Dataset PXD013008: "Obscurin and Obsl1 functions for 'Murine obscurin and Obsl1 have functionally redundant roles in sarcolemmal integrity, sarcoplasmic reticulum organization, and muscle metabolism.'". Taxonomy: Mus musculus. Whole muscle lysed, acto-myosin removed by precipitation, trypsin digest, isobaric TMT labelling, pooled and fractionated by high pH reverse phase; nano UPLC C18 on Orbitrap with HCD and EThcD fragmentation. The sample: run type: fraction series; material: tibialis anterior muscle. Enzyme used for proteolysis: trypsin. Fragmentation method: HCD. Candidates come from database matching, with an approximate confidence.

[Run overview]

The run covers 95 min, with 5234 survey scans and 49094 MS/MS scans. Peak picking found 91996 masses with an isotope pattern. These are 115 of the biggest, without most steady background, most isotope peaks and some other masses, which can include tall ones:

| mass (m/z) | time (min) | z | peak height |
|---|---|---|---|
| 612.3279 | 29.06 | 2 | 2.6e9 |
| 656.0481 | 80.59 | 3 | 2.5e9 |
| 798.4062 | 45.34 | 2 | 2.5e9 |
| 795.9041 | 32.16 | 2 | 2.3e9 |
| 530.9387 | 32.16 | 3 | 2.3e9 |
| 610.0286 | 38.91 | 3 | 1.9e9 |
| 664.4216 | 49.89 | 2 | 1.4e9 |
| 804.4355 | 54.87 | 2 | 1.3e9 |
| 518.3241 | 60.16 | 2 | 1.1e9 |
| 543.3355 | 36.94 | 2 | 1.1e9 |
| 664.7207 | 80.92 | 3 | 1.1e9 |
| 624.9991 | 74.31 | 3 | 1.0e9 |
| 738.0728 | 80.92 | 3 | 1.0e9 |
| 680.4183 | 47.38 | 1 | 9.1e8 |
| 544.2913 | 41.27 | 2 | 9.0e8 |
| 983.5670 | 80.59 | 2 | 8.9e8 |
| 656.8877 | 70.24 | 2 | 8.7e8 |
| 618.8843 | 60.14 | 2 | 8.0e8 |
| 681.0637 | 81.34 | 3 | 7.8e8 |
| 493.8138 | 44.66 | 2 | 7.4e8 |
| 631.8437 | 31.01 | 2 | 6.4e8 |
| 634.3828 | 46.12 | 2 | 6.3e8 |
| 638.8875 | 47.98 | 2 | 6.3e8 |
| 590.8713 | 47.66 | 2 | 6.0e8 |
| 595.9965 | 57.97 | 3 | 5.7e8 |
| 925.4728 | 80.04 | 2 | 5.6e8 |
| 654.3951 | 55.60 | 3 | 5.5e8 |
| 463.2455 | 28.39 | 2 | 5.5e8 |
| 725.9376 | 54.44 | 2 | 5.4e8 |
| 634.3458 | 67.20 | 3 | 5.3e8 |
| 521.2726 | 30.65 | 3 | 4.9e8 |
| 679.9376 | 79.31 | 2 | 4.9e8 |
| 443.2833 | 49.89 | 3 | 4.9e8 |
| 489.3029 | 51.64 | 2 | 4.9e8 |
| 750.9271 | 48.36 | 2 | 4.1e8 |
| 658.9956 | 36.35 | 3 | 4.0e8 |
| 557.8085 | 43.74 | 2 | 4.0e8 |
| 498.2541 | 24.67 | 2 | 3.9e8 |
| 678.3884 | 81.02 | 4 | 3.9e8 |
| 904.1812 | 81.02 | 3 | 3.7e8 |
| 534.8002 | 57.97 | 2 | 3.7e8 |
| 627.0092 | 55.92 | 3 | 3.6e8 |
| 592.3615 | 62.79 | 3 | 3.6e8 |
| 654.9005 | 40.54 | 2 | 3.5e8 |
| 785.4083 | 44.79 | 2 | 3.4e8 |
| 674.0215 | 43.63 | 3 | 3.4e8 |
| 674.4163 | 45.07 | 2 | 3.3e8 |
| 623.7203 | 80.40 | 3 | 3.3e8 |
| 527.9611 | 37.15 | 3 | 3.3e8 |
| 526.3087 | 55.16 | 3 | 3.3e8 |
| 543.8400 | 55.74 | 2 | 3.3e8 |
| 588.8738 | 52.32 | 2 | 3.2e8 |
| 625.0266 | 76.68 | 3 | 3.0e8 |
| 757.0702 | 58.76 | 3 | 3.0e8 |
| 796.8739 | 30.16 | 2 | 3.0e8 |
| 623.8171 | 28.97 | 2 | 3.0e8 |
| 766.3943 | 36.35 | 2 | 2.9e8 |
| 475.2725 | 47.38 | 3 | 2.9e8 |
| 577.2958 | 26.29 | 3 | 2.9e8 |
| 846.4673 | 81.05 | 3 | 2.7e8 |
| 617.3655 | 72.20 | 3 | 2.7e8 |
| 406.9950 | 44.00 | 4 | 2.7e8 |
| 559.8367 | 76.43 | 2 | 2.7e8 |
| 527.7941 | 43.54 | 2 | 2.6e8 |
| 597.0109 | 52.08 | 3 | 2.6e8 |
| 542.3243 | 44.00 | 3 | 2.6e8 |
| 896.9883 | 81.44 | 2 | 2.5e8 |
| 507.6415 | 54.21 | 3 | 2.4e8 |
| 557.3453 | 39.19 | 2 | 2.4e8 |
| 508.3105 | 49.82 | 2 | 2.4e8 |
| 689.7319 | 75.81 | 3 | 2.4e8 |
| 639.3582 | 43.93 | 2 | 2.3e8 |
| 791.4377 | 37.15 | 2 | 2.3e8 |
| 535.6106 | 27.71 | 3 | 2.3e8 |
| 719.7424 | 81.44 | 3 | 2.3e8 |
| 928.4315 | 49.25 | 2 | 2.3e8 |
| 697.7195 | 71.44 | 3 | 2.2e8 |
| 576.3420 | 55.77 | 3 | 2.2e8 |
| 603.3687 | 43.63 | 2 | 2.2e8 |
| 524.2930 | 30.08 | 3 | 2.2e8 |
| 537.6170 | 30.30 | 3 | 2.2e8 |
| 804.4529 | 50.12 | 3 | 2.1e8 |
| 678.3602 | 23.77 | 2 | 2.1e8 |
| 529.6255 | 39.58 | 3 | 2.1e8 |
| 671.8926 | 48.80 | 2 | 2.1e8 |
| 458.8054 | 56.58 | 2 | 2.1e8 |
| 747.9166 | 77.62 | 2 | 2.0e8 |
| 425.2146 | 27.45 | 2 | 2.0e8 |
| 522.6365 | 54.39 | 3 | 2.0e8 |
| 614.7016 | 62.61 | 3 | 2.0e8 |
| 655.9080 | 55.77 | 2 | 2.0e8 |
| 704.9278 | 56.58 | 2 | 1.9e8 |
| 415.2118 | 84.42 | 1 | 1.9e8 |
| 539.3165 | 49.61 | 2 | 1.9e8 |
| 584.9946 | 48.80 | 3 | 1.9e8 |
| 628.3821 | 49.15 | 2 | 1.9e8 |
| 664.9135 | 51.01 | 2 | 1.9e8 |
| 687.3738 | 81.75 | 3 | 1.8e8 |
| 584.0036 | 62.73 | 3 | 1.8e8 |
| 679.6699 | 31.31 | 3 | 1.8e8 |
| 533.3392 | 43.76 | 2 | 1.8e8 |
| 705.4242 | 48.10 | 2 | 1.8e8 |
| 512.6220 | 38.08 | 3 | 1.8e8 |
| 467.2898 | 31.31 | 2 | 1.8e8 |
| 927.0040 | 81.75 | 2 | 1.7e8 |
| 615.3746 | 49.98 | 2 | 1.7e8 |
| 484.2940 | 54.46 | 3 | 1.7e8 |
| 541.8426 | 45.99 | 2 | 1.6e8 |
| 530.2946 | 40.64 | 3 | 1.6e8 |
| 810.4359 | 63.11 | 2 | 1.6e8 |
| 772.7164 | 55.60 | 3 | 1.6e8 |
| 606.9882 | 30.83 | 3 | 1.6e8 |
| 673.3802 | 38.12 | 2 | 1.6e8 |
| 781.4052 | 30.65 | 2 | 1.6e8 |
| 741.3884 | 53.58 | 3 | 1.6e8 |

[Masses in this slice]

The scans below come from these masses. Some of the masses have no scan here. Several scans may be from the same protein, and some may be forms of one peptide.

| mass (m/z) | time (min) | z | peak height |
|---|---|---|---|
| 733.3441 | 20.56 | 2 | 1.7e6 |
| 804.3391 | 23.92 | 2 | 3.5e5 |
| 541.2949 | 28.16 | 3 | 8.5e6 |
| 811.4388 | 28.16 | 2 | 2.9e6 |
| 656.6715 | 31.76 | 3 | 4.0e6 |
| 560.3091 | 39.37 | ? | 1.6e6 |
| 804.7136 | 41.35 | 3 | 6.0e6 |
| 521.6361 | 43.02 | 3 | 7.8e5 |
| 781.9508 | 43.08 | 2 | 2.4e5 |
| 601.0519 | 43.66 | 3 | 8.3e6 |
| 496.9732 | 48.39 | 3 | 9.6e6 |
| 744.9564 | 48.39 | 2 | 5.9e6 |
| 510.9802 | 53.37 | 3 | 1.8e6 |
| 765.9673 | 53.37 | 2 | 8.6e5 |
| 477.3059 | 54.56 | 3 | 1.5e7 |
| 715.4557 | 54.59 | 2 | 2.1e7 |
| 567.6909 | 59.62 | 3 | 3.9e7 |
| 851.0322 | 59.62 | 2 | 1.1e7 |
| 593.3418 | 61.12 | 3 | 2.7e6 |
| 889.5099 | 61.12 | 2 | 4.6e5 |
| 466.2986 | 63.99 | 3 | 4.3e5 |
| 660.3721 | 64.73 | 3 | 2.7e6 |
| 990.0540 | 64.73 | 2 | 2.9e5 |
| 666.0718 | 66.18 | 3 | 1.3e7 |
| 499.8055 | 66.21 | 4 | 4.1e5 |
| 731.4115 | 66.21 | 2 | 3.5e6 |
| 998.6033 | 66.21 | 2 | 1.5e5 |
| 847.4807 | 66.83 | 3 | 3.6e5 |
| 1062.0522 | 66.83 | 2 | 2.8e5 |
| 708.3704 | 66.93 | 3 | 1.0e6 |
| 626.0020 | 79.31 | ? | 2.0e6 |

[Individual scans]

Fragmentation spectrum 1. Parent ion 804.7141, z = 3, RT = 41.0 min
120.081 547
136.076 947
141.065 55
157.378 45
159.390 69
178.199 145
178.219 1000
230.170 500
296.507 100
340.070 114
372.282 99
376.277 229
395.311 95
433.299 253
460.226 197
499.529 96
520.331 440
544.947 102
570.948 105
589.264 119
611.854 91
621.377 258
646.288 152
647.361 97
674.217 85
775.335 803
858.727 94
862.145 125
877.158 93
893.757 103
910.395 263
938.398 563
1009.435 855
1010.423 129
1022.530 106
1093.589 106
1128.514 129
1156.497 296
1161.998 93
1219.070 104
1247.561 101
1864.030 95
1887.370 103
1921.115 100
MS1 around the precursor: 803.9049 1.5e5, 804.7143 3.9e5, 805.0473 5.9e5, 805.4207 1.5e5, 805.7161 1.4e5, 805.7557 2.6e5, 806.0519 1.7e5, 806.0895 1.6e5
Fragment annotation: y1 +K[+229.1629] 376.28 | y2 +G 433.30 | y3 +S 520.33 | y4 +T 621.38 | y8 1022.53 | b2 +[+229.1629]-DD 460.23 | b3 +E 589.26 | b4 +G 646.29 | b5 +E 775.34 | b6 +Y 938.40 | b7 +A 1009.44 | b8 +F 1156.50 | a8 1128.51 | F immonium 120.08 | Y immonium 136.08 | whole tag 230.17
Proposed peptides:
* [+229.1629]-DDEGEYAFYAGENTTSGK[+229.1629]	confident

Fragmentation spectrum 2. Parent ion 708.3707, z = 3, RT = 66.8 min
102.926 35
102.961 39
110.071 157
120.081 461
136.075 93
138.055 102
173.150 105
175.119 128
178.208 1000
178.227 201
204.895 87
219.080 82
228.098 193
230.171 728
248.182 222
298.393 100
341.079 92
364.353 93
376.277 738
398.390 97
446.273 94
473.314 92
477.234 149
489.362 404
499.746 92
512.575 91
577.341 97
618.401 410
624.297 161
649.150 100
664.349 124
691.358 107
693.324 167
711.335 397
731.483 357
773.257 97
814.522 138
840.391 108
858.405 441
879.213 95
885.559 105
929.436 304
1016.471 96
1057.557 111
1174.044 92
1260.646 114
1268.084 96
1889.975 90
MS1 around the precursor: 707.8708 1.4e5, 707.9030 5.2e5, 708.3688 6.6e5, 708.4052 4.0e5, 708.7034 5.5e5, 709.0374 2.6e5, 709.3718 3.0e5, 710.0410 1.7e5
Fragment annotation: y1 +K[+229.1629] 376.28 | y2 +L 489.36 | y3 +E 618.40 | y4 +L 731.48 | b2 +[+229.1629]-C[+57.0215]S 477.23 | b3 +F 624.30 | b4 +S 711.34 | b5 +F 858.41 | b6 +A 929.44 | b7 +S 1016.47 | y5-CH4SO 814.52 | y6-CH4SO 885.56 | b4-H2O 693.32 | b5-H2O 840.39 | int(AM[+15.9949]) 219.08 | F immonium 120.08 | whole tag 230.17
Proposed peptides:
* [+229.1629]-C[+57.0215]SFSFASGTAM[+15.9949]LELK[+229.1629]	confident

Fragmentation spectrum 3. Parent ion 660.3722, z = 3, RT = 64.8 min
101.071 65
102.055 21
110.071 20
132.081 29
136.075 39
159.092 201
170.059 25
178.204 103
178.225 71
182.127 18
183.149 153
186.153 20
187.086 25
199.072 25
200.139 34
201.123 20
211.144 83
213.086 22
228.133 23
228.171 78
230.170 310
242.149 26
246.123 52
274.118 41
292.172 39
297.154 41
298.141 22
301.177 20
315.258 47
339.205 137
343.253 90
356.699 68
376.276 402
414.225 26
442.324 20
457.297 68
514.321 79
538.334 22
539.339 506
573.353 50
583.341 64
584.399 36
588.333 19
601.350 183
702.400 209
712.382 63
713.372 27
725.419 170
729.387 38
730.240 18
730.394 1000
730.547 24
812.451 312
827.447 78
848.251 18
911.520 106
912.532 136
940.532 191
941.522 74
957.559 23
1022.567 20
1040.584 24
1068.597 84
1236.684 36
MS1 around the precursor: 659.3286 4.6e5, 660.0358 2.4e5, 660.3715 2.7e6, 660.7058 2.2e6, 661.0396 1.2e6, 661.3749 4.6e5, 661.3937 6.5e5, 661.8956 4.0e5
Fragment annotation: y1 +K[+229.1629] 376.28 | y2 +Y 539.34 | y3 +W 725.42 | y4 +S 812.45 | y5 +V 911.52 | b1 +[+229.1629]-I 343.25 | b2 +N 457.30 | b3 +G 514.32 | b4 +S 601.35 | b5 +E 730.39 | b6 +P 827.45 | b7 +L 940.53 | b8 +Q 1068.60 | b4-H2O 583.34 | b5-H2O 712.38 | b5-NH3 713.37 | b10-H2O 1236.68 | a1 315.26 | a4 573.35 | a5 702.40 | a7 912.53 | int(PL-CO) 183.15 | int(QV-CO) 200.14 | int(PL) 211.14 | int(QV) 228.13 | int(LQ) 242.15 | int(SW-CO) 246.12 | int(SW) 274.12 | int(PLQ) 339.21 | Q immonium 101.07 | E immonium 102.06 | Y immonium 136.08 | W immonium 159.09 | whole tag 230.17
Proposed peptides:
* [+229.1629]-INGSEPLQVSWYK[+229.1629]	confident

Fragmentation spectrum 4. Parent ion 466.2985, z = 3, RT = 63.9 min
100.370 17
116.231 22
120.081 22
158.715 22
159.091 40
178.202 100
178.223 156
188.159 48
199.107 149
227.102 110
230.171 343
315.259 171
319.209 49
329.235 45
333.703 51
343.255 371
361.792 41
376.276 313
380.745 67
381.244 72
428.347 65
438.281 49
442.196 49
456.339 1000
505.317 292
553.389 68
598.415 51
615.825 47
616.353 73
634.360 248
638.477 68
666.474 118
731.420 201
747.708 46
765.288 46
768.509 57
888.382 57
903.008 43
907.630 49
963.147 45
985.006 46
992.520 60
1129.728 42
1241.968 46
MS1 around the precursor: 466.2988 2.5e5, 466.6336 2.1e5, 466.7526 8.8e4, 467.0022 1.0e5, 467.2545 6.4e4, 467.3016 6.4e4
Fragment annotation: y1 +K[+229.1629] 376.28 | y2 +E 505.32 | y3 +E 634.36 | y4 +P 731.42 | b1 +[+229.1629]-L 343.26 | b2 +L 456.34 | b3 +P 553.39 | b4 +L 666.47 | y3-H2O 616.35 | a1 315.26 | a2 428.35 | a4 638.48 | int(PE-CO) 199.11 | int(PE) 227.10 | whole tag 230.17
Proposed peptides:
* [+229.1629]-LLPLPEEK[+229.1629]	confident

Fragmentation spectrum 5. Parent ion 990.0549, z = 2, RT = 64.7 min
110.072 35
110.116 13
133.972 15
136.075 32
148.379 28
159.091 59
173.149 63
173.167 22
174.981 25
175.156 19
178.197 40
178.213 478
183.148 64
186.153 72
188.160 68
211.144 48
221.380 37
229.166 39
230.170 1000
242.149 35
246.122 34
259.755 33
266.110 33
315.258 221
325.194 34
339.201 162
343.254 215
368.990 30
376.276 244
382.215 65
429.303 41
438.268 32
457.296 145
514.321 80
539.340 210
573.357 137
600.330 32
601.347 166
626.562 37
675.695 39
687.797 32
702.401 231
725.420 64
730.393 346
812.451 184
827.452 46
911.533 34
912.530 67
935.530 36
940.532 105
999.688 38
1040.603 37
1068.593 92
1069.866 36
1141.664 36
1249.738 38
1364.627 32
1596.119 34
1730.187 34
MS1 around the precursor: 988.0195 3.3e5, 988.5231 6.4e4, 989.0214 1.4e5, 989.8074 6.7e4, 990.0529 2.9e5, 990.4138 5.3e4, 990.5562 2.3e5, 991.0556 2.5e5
The same neutral mass as scan 3, in a different charge state and at about the same time. Shared peaks include that scan's b6, b7, b8, y1, y2, y3, y4 and y5.
Fragment annotation: y1 +K[+229.1629] 376.28 | y2 +Y 539.34 | y3 +W 725.42 | y4 +S 812.45 | y5 +V 911.53 | b1 +[+229.1629]-I 343.25 | b2 +N 457.30 | b3 +G 514.32 | b4 +S 601.35 | b5 +E 730.39 | b6 +P 827.45 | b7 +L 940.53 | b8 +Q 1068.59 | a1 315.26 | a2 429.30 | a4 573.36 | a5 702.40 | a8 1040.60 | int(PL-CO) 183.15 | int(PL) 211.14 | int(LQ) 242.15 | int(PLQ) 339.20 | Y immonium 136.08 | W immonium 159.09 | whole tag 230.17
Proposed peptides:
* [+229.1629]-INGSEPLQVSWYK[+229.1629]	confident

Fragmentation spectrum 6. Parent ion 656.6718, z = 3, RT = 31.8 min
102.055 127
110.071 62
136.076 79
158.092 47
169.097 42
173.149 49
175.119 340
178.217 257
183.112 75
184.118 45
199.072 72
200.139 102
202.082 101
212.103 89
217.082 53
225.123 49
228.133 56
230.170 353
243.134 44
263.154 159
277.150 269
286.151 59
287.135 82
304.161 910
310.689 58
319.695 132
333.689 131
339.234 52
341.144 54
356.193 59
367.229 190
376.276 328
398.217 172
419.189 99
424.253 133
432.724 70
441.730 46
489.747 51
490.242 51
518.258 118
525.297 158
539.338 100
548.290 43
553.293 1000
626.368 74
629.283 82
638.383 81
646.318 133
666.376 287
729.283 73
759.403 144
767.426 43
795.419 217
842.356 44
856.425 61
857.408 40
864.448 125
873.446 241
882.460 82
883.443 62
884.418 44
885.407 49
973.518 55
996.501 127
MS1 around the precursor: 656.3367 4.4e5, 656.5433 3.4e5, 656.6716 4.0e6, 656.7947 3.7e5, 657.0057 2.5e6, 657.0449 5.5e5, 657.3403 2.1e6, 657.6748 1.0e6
Fragment annotation: y1 +R 175.12 | y2 +E 304.16 | y3 +D 419.19 | y4 +V 518.26 | y5 +Q 646.32 | y6 +L 759.40 | y7 +N 873.45 | b1 +[+229.1629]-H 367.23 | b1++ 184.12 | b2 +G 424.25 | b3 +E 553.29 | b3++ 277.15 | b4 +I 666.38 | b4++ 333.69 | b5 +E 795.42 | b5++ 398.22 | b6 +S 882.46 | b6++ 441.73 | b7 +N 996.50 | b8++ +V 548.29 | y1-NH3 158.09 | y2-H2O 286.15 | y2-NH3 287.14 | y5-NH3 629.28 | y7-NH3 856.43 | b6-H2O 864.45 | b6-H2O++ 432.72 | b7-H2O++ 489.75 | b7-NH3++ 490.24 | a1 339.23 | a3 525.30 | a4 638.38 | a5 767.43 | int(ES-H2O) 199.07 | int(NL-CO) 200.14 | int(SN) 202.08 | int(ES) 217.08 | int(EI-H2O) 225.12 | int(NL) 228.13 | int(EI) 243.13 | int(NLQ) 356.19 | E immonium 102.06 | H immonium 110.07 | whole tag 230.17
Proposed peptides:
* [+229.1629]-HGEIESNVNLQVDER	confident

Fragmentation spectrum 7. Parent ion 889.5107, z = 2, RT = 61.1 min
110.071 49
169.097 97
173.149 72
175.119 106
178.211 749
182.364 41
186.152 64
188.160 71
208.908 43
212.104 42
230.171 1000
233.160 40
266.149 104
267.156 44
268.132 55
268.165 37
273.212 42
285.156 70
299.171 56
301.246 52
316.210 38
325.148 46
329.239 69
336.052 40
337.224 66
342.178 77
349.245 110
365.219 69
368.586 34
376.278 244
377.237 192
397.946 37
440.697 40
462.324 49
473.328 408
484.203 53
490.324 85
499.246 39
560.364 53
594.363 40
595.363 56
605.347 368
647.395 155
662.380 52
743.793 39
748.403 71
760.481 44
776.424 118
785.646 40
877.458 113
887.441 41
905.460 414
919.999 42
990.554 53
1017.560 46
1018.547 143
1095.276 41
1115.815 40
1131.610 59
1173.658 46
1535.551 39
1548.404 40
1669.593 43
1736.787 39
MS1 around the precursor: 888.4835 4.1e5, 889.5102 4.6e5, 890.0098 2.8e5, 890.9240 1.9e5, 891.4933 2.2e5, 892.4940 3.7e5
Fragment annotation: y1 +K[+229.1629] 376.28 | y2 +P 473.33 | y3 +S 560.36 | y4 +S 647.40 | y5 +I 760.48 | y9 1173.66 | b1 +[+229.1629]-F 377.24 | b2 +L 490.32 | b3 +D 605.35 | b4 +G 662.38 | b5 +N 776.42 | b6 +E 905.46 | b7 +I 1018.55 | b8 +I 1131.61 | b6-H2O 887.44 | a1 349.25 | a2 462.32 | a7 990.55 | whole tag 230.17
Proposed peptides:
* [+229.1629]-FLDGNEIISSPK[+229.1629]	confident

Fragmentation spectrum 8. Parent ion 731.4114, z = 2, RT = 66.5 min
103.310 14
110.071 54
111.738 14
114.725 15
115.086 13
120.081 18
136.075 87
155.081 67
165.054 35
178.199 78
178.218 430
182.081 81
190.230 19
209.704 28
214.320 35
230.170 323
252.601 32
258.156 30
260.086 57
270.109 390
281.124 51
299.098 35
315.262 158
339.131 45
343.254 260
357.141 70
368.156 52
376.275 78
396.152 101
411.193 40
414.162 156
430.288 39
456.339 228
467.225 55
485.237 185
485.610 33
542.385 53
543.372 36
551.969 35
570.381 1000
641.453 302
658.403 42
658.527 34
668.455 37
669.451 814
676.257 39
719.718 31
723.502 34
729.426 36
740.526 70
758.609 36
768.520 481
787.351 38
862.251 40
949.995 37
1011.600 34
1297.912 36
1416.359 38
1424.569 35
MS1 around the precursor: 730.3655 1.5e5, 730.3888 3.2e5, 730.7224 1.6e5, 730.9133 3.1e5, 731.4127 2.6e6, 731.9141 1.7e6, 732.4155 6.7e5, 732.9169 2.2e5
Fragment annotation: y1 +Y 182.08 | b1 +[+229.1629]-I 343.25 | b2 +I 456.34 | b3 +N 570.38 | b4 +V 669.45 | b5 +V 768.52 | a1 315.26 | a3 542.39 | a4 641.45 | a5 740.53 | int(PG) 155.08 | int(GDS) 260.09 | int(PGD) 270.11 | int(PGDS) 357.14 | int(PGDSG) 414.16 | Y immonium 136.08 | whole tag 230.17
Proposed peptides:
* [+229.1629]-IINVVPGDSGVY	confident

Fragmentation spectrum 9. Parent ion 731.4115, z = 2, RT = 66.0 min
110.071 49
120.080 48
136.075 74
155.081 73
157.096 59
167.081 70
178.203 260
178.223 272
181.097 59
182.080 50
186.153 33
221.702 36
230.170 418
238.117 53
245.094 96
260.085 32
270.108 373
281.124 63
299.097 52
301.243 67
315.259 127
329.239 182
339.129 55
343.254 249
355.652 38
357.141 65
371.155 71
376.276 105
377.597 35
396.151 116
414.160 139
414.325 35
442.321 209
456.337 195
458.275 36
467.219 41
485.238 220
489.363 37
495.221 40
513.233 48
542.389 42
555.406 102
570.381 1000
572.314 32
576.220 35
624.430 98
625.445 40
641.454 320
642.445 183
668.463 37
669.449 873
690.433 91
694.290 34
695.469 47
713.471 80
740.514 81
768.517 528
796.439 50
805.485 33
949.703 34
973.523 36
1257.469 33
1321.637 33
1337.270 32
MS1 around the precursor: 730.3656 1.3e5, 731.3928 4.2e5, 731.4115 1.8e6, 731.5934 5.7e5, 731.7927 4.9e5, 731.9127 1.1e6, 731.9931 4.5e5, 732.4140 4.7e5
The same precursor as scan 8. Shared peaks include scan 8's b1, b2, b3, b4, b5 and y1.
Fragment annotation: y1 +Y 182.08 | b1 +[+229.1629]-I 343.25 | b2 +I 456.34 | b3 +N 570.38 | b4 +V 669.45 | b5 +V 768.52 | a1 315.26 | a3 542.39 | a4 641.45 | int(GDS) 260.09 | int(PGD) 270.11 | int(PGDS) 357.14 | int(PGDSG) 414.16 | int(PGDSGV) 513.23 | Y immonium 136.08 | whole tag 230.17
Proposed peptides:
* [+229.1629]-IINVVPGDSGVY	confident

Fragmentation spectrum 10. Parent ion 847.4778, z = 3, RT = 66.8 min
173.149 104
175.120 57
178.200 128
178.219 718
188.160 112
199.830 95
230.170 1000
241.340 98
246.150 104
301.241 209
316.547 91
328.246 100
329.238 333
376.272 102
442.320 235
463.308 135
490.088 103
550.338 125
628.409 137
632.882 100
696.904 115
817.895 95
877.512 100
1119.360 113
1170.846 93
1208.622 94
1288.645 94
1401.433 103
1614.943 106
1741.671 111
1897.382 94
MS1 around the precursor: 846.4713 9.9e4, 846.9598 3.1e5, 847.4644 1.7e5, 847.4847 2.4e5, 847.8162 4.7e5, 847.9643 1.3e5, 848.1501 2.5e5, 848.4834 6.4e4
Fragment annotation: y1 +K[+229.1629] 376.27 | y2 +S 463.31 | y3 +S 550.34 | b1 +[+229.1629]-V 329.24 | b2 +L 442.32 | b3 +W 628.41 | b7++ 696.90 | a1 301.24 | whole tag 230.17
Proposed peptides:
* [+229.1629]-VLWYK[+229.1629]DEVEIQESSK[+229.1629]	probable

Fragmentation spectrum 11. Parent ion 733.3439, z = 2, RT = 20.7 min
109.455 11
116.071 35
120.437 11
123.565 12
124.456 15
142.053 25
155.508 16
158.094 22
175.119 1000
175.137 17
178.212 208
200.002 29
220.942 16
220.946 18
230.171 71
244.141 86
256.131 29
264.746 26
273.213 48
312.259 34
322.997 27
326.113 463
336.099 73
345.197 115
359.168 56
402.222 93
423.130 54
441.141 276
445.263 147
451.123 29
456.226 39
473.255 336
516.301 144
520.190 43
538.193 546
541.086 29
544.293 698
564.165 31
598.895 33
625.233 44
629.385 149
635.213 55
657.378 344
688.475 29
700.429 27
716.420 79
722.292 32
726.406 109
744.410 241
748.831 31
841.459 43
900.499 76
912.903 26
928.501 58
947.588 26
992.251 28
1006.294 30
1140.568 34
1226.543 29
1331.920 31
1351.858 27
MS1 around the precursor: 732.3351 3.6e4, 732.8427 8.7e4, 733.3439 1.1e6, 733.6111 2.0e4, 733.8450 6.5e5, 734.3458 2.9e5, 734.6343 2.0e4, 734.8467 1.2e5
Fragment annotation: y1 +R 175.12 | y2 +C[+47.9847] 326.11 | y3 +D 441.14 | y4 +P 538.19 | y5 +S 625.23 | b1 +[+229.1629]-D 345.20 | b2 +G 402.22 | b3 +A 473.26 | b4 +A 544.29 | b5 +L 657.38 | b6 +S 744.41 | b7 +P 841.46 | b8 +S 928.50 | b10 +PD 1140.57 | y1-NH3 158.09 | y3-H2O 423.13 | y4-H2O 520.19 | b6-H2O 726.41 | a3 445.26 | a4 516.30 | a5 629.39 | a6 716.42 | a8 900.50 | whole tag 230.17
Proposed peptides:
* [+229.1629]-DGAALSPSPDC[+47.9847]R	probable

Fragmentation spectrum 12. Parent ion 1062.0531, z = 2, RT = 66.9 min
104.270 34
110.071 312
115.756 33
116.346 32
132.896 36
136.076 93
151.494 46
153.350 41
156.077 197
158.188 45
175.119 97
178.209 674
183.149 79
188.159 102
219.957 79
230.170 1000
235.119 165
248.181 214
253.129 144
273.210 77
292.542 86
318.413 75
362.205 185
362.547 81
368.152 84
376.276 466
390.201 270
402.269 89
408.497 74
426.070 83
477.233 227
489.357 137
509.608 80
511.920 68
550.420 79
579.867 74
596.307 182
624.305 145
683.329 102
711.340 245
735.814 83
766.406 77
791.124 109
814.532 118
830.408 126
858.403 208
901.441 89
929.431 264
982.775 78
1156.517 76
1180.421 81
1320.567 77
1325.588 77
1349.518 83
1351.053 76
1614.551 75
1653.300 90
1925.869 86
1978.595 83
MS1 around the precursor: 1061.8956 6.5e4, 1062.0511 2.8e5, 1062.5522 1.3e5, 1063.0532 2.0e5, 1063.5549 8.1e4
The same neutral mass as scan 2, in a different charge state and at about the same time. Recurring here: scan 2's b2, b3, b4, b5, b6, y1 and y2.
Fragment annotation: y1 +K[+229.1629] 376.28 | y2 +L 489.36 | b1 +[+229.1629]-C[+57.0215] 390.20 | b2 +S 477.23 | b3 +F 624.31 | b4 +S 711.34 | b5 +F 858.40 | b6 +A 929.43 | b9-H2O 1156.52 | a1 362.21 | a3 596.31 | a5 830.41 | a6 901.44 | whole tag 230.17
Proposed peptides:
* [+229.1629]-C[+57.0215]SFSFASGTAM[+15.9949]LELK[+229.1629]	confident

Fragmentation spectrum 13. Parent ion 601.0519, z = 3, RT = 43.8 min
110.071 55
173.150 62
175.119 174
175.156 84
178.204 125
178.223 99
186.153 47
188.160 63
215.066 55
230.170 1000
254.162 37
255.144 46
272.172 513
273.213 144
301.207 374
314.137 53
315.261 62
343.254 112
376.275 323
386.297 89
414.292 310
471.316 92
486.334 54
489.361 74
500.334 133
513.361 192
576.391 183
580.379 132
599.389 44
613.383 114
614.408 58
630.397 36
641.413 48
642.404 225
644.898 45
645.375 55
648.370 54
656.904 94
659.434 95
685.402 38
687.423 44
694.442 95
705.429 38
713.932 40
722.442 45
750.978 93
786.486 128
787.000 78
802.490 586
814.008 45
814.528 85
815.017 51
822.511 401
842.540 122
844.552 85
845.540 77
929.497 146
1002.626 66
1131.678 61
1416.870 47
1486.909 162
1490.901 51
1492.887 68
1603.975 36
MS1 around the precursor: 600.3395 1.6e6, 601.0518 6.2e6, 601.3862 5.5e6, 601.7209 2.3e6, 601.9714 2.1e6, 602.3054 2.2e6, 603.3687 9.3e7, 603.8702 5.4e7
Fragment annotation: y1 +K[+229.1629] 376.28 | y2 +I 489.36 | y3 +S 576.39 | y4 +E 705.43 | y5 +P 802.49 | y6++ +K[+229.1629] 580.38 | y7++ +E 644.90 | y9++ +IV 750.98 | b1 +[+229.1629]-A 301.21 | b2 +I 414.29 | b3 +V 513.36 | b4 +E 642.40 | b5++ +K[+229.1629] 500.33 | b7++ +PE 613.38 | b8++ +S 656.90 | y4-H2O 687.42 | a1 273.21 | a2 386.30 | a4 614.41 | int(PES) 314.14 | whole tag 230.17
Proposed peptides:
* [+229.1629]-AIVEK[+229.1629]PESIK[+229.1629]	confident

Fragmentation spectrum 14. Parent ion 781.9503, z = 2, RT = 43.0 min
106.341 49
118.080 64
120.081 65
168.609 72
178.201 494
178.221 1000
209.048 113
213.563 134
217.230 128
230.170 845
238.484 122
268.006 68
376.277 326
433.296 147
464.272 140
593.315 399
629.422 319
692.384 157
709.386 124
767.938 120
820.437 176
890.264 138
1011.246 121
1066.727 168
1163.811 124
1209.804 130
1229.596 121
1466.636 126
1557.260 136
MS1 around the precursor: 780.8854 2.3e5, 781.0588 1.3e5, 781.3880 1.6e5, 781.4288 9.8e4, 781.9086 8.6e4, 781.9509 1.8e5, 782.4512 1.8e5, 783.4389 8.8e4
Fragment annotation: y1 +K[+229.1629] 376.28 | y2 +G 433.30 | y4 +PV 629.42 | b2 +[+229.1629]-SF 464.27 | b3 +E 593.32 | b4 +V 692.38 | b5 +Q 820.44 | F immonium 120.08 | whole tag 230.17
Proposed peptides:
* [+229.1629]-SFEVQNPVGK[+229.1629]	confident

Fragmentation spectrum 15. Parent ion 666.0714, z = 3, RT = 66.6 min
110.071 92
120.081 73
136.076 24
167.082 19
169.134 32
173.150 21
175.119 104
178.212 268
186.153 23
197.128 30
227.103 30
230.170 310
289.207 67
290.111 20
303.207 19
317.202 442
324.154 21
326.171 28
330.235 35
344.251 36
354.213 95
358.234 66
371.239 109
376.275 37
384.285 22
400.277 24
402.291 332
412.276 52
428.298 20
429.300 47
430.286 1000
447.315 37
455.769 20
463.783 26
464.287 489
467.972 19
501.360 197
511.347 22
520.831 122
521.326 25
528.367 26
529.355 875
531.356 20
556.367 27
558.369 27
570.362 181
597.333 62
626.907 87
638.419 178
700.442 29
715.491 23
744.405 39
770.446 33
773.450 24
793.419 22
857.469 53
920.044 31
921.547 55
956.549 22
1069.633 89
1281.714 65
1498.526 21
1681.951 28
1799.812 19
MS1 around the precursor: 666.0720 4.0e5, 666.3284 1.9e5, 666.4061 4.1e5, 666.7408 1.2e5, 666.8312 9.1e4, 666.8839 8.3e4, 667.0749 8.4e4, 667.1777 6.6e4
Fragment annotation: y1 +R 175.12 | y3 +PV 371.24 | y5 +PE 597.33 | y6 +F 744.41 | y8 +VL 956.55 | y9 +I 1069.63 | y11 +PD 1281.71 | b1 +[+229.1629]-Q 358.23 | b2 +K[+229.1629] 715.49 | b4++ +PD 464.29 | b5++ +I 520.83 | b6++ +V 570.36 | b7++ +L 626.91 | b8++ +F 700.44 | y3-NH3 354.21 | b4-NH3++ 455.77 | a1 330.24 | int(PEP) 324.15 | int(PDI) 326.17 | F immonium 120.08 | whole tag 230.17
Proposed peptides:
* [+229.1629]-QK[+229.1629]PDIVLFPEPVR	confident

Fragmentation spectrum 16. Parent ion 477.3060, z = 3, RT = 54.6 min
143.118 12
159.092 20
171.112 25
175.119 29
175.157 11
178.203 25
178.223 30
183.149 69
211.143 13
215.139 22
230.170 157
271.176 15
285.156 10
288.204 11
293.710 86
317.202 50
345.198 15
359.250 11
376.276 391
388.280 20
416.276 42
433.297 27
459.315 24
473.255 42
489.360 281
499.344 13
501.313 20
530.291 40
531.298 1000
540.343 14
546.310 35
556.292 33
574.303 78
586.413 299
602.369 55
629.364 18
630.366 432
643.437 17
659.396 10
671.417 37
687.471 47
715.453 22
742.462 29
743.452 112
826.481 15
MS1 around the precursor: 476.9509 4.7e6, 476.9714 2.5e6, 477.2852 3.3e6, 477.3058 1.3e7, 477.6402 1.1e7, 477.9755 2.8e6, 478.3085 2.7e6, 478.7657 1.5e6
Fragment annotation: y1 +K[+229.1629] 376.28 | y2 +L 489.36 | y3 +P 586.41 | y3++ 293.71 | b1 +[+229.1629]-S 317.20 | b3 +VD 531.30 | b4 +V 630.37 | b5 +I 743.45 | y1-NH3 359.25 | b6-H2O 826.48 | a2 388.28 | a4 602.37 | prec++ 715.45 | int(PL-CO) 183.15 | int(PL) 211.14 | int(IT) 215.14 | whole tag 230.17
Proposed peptides:
* [+229.1629]-SVDVITPLK[+229.1629]	confident

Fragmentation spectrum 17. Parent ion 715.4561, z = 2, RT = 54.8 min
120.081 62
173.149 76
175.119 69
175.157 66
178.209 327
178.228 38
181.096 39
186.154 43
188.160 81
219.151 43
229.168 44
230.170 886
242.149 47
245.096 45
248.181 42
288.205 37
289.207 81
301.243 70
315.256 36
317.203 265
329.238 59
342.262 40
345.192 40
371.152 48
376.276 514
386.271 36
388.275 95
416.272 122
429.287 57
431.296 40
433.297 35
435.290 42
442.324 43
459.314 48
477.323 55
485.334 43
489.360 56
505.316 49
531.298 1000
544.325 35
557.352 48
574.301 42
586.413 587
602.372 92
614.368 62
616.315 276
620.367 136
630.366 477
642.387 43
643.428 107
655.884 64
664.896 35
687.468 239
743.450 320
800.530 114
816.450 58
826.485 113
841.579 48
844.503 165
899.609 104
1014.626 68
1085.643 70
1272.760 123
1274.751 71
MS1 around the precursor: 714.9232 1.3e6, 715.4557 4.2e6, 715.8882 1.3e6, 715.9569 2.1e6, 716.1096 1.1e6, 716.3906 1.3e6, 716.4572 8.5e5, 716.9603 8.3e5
Same neutral mass as scan 16, at another charge and at about the same time. The peaks in common include scan 16's b1, b3, b4, b5, y1, y2 and y3.
Fragment annotation: y1 +K[+229.1629] 376.28 | y2 +L 489.36 | y3 +P 586.41 | y4 +T 687.47 | y6 +VI 899.61 | y8++ +VD 557.35 | b1 +[+229.1629]-S 317.20 | b2 +V 416.27 | b3 +D 531.30 | b4 +V 630.37 | b5 +I 743.45 | b6 +T 844.50 | b6-H2O 826.49 | a1 289.21 | a2 388.28 | a4 602.37 | whole tag 230.17
Proposed peptides:
* [+229.1629]-SVDVITPLK[+229.1629]	confident

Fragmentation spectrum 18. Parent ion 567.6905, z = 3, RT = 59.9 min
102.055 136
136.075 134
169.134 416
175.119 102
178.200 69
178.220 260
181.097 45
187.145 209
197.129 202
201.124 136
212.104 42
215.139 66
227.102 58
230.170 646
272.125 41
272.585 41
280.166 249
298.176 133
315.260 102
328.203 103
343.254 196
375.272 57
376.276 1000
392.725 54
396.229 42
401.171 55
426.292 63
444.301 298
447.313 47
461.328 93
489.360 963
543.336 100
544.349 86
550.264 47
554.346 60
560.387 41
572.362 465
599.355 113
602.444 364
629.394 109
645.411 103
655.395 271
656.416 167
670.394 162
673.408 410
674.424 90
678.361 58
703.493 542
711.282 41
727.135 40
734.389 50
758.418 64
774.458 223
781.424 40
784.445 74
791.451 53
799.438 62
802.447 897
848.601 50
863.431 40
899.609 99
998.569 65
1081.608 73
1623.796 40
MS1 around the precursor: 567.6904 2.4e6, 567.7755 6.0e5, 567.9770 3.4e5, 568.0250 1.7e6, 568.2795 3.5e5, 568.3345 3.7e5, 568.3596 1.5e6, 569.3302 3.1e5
Fragment annotation: y1 +K[+229.1629] 376.28 | y2 +I 489.36 | y3 +L 602.44 | y4 +T 703.49 | y6 +PV 899.61 | y9++ +QTE 629.39 | b1 +[+229.1629]-L 343.25 | b2 +T 444.30 | b3 +Q 572.36 | b4 +T 673.41 | b5 +E 802.45 | b7 +PV 998.57 | b2-H2O 426.29 | b3-H2O 554.35 | b4-H2O 655.40 | b5-H2O 784.45 | b8-H2O 1081.61 | a1 315.26 | a4 645.41 | a5 774.46 | int(PV-CO) 169.13 | int(TL-CO) 187.15 | int(PV) 197.13 | int(VT) 201.12 | int(TL) 215.14 | int(EP) 227.10 | int(PVT-H2O) 280.17 | int(PVT) 298.18 | E immonium 102.06 | whole tag 230.17
Proposed peptides:
* [+229.1629]-LTQTEPVTLIK[+229.1629]	confident

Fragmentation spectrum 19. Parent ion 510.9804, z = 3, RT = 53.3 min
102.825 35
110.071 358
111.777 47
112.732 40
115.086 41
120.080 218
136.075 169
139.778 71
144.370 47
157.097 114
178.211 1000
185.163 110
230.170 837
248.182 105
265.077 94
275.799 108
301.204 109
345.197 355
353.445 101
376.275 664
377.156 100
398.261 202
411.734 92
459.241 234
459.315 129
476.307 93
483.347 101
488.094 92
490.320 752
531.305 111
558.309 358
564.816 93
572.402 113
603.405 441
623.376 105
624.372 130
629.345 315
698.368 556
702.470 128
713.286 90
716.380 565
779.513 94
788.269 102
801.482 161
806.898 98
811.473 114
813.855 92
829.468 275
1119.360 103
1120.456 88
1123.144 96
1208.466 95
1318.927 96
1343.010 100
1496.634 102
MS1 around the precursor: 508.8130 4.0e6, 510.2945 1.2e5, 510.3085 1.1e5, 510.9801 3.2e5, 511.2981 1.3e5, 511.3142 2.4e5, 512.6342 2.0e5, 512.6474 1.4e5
Fragment annotation: y1 +K[+229.1629] 376.28 | y2 +N 490.32 | y3 +I 603.41 | y4 +V 702.47 | b1 +[+229.1629]-N[+0.9840] 345.20 | b2 +N 459.24 | b3 +V 558.31 | b4 +A 629.35 | b5 +S 716.38 | b6 +L 829.47 | b5-H2O 698.37 | whole tag 230.17
Proposed peptides:
* [+229.1629]-N[+0.9840]NVASLVINK[+229.1629]	confident

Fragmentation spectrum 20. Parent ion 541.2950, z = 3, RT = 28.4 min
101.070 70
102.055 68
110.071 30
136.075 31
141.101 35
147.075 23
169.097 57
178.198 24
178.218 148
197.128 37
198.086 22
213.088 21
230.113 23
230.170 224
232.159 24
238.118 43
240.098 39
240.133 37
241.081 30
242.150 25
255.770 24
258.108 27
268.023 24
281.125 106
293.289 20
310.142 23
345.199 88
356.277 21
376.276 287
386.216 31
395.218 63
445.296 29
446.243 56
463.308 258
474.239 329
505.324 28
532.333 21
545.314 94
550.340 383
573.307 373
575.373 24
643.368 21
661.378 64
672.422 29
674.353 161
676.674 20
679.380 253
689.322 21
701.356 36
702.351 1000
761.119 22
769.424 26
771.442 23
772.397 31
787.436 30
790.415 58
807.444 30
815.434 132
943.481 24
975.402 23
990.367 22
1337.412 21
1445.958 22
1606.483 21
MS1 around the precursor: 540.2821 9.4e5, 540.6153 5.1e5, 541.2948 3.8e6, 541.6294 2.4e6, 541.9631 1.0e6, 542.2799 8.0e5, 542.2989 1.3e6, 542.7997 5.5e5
Against scan 10, this peptide measures about 918.55 Da lighter. The peaks in common include that scan's y1, y2 and y3.
Fragment annotation: y1 +K[+229.1629] 376.28 | y2 +S 463.31 | y2++ 232.16 | y3 +S 550.34 | y4 +E 679.38 | y5 +Q 807.44 | b1 +[+229.1629]-D 345.20 | b2 +E 474.24 | b3 +V 573.31 | b4 +E 702.35 | b5 +I 815.43 | b6 +Q 943.48 | y2-H2O 445.30 | y3-H2O 532.33 | y4-H2O 661.38 | y5-NH3 790.42 | y5-H2O++ 395.22 | a2 446.24 | a3 545.31 | a4 674.35 | a5 787.44 | int(QE-CO) 230.11 | int(QE-H2O) 240.10 | int(IQ) 242.15 | int(QE) 258.11 | Q immonium 101.07 | E immonium 102.06 | whole tag 230.17
Proposed peptides:
* [+229.1629]-DEVEIQESSK[+229.1629]	confident

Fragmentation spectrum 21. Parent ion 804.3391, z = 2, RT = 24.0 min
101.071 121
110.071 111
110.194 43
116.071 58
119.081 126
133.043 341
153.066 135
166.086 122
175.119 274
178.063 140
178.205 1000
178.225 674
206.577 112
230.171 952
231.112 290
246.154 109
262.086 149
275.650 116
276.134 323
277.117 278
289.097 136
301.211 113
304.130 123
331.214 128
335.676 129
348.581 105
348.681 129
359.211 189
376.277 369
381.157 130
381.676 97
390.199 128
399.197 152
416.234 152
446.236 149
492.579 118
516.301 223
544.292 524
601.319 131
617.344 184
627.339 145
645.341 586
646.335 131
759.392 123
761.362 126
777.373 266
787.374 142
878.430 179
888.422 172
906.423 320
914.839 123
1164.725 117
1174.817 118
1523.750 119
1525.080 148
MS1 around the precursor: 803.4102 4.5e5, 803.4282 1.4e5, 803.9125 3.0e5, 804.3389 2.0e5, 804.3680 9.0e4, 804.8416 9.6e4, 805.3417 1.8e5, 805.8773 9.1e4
Fragment annotation: y1 +F 166.09 | b1 +[+229.1629]-E 359.21 | b2 +G 416.23 | b3 +Q 544.29 | b4 +T 645.34 | b6 +C[+57.0215]T 906.42 | y2-H2O 276.13 | y2-NH3 277.12 | a1 331.21 | a3 516.30 | a4 617.34 | a6 878.43 | Q immonium 101.07 | C(cam) immonium 133.04 | whole tag 230.17
Proposed peptides:
* [+229.1629]-EGQTC[+57.0215]TM[+15.9949]TC[+57.0215]QF	confident

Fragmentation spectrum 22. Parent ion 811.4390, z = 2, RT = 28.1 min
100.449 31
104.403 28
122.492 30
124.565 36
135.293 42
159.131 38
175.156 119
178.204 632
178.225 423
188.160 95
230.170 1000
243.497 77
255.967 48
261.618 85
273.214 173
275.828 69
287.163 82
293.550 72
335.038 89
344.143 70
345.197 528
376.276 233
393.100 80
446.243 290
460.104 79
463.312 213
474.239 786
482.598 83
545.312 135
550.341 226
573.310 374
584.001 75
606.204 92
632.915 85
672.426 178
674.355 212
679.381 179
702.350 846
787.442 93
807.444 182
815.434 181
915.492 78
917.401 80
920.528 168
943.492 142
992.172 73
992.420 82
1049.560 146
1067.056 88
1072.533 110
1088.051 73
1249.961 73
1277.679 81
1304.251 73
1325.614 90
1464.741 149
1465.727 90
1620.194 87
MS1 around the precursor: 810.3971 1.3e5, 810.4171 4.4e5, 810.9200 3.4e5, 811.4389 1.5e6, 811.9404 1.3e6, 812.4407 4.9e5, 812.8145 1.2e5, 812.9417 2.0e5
Same neutral mass as scan 20, at another charge and at about the same time. The peaks in common include scan 20's b4, b5, b6, y1, y2, y3, y4 and y5.
Fragment annotation: y1 +K[+229.1629] 376.28 | y2 +S 463.31 | y3 +S 550.34 | y4 +E 679.38 | y5 +Q 807.44 | y6 +I 920.53 | y7 +E 1049.56 | y9 +EV 1277.68 | b1 +[+229.1629]-D 345.20 | b2 +E 474.24 | b3 +V 573.31 | b4 +E 702.35 | b5 +I 815.43 | b6 +Q 943.49 | b7 +E 1072.53 | a2 446.24 | a3 545.31 | a4 674.36 | a5 787.44 | a6 915.49 | whole tag 230.17
Proposed peptides:
* [+229.1629]-DEVEIQESSK[+229.1629]	confident

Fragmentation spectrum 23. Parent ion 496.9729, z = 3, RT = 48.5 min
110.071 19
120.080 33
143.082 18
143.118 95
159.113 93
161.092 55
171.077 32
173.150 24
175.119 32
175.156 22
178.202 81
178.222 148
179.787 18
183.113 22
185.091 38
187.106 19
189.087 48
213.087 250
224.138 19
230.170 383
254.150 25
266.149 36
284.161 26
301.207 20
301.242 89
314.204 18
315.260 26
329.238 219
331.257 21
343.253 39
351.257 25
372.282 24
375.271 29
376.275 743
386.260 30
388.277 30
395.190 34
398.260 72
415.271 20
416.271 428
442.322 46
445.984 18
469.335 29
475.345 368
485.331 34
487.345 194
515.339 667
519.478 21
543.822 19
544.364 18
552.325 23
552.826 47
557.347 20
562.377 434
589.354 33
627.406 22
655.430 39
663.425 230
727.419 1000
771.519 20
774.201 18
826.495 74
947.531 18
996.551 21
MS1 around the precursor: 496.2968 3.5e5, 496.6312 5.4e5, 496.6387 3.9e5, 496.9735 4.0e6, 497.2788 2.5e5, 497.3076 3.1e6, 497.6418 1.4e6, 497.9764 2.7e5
Fragment annotation: y1 +K[+229.1629] 376.28 | y2 +V 475.35 | y3 +S 562.38 | y4 +T 663.43 | b1 +[+229.1629]-V 329.24 | b2 +S 416.27 | b3 +V 515.34 | b5 +PD 727.42 | b6 +V 826.50 | y3-H2O 544.36 | b2-H2O 398.26 | b8-H2O 996.55 | a1 301.24 | a2 388.28 | a3 487.35 | int(SV-CO) 159.11 | int(TS-CO) 161.09 | int(TS-H2O) 171.08 | int(PD-CO) 185.09 | int(SV) 187.11 | int(TS) 189.09 | int(PD) 213.09 | int(SVP-H2O) 266.15 | int(SVP) 284.16 | whole tag 230.17
Proposed peptides:
* [+229.1629]-VSVPDVTSVK[+229.1629]	confident

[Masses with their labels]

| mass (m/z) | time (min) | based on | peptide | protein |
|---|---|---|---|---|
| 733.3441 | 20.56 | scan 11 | [+229.1629]-DGAALSPSPDC[+47.9847]R | Ttn |
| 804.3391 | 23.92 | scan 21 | [+229.1629]-EGQTC[+57.0215]TM[+15.9949]TC[+57.0215]QF | Ttn |
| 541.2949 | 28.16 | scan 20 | [+229.1629]-DEVEIQESSK[+229.1629] | Ttn |
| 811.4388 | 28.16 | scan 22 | [+229.1629]-DEVEIQESSK[+229.1629] | Ttn |
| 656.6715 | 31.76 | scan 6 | [+229.1629]-HGEIESNVNLQVDER | Ttn |
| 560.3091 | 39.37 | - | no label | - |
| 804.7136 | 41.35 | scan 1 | [+229.1629]-DDEGEYAFYAGENTTSGK[+229.1629] | Ttn |
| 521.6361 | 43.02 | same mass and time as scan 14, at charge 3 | [+229.1629]-SFEVQNPVGK[+229.1629] | Ttn |
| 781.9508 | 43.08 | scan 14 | [+229.1629]-SFEVQNPVGK[+229.1629] | Ttn |
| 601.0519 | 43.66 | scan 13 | [+229.1629]-AIVEK[+229.1629]PESIK[+229.1629] | Ttn |
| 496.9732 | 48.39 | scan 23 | [+229.1629]-VSVPDVTSVK[+229.1629] | Ttn |
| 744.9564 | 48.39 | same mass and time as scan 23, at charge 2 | [+229.1629]-VSVPDVTSVK[+229.1629] | Ttn |
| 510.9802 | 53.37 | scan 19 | [+229.1629]-N[+0.9840]NVASLVINK[+229.1629] | Ttn |
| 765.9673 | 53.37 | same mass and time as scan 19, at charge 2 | [+229.1629]-N[+0.9840]NVASLVINK[+229.1629] | Ttn |
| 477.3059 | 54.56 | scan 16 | [+229.1629]-SVDVITPLK[+229.1629] | Ttn |
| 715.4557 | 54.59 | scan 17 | [+229.1629]-SVDVITPLK[+229.1629] | Ttn |
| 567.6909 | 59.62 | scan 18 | [+229.1629]-LTQTEPVTLIK[+229.1629] | Ttn |
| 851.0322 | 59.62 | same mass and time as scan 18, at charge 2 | [+229.1629]-LTQTEPVTLIK[+229.1629] | Ttn |
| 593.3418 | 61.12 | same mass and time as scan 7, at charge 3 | [+229.1629]-FLDGNEIISSPK[+229.1629] | Ttn |
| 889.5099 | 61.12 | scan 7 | [+229.1629]-FLDGNEIISSPK[+229.1629] | Ttn |
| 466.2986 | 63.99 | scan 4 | [+229.1629]-LLPLPEEK[+229.1629] | Ttn |
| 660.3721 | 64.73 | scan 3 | [+229.1629]-INGSEPLQVSWYK[+229.1629] | Ttn |
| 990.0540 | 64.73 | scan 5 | [+229.1629]-INGSEPLQVSWYK[+229.1629] | Ttn |
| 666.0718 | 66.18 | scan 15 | [+229.1629]-QK[+229.1629]PDIVLFPEPVR | Ttn |
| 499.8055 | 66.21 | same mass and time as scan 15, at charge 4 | [+229.1629]-QK[+229.1629]PDIVLFPEPVR | Ttn |
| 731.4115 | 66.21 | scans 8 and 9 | [+229.1629]-IINVVPGDSGVY | Ttn |
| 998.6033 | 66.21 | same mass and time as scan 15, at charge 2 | [+229.1629]-QK[+229.1629]PDIVLFPEPVR | Ttn |
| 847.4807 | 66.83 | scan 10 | [+229.1629]-VLWYK[+229.1629]DEVEIQESSK[+229.1629] | Ttn |
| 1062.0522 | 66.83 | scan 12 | [+229.1629]-C[+57.0215]SFSFASGTAM[+15.9949]LELK[+229.1629] | Ttn |
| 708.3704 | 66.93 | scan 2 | [+229.1629]-C[+57.0215]SFSFASGTAM[+15.9949]LELK[+229.1629] | Ttn |
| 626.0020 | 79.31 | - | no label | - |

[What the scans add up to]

- Scans 1, 2, 3, 4, 5, 6, 7, 8, 9, 10, 11, 12, 13, 14, 15, 16, 17, 18, 19, 20, 21, 22 and 23: 18 peptides of Titin (Ttn, A2ASS6). These scans cover residues 1845-1857, 2450-2458, 2474-2483, 2603-2620, 4475-4486, 7663-7674, 7960-7969, 8027-8039, 8225-8239, 8475-8484, 8533-8554, 9280-9294, 9421-9435, 9538-9548, 9646-9656 and 9856-9863 of its 35213 residues.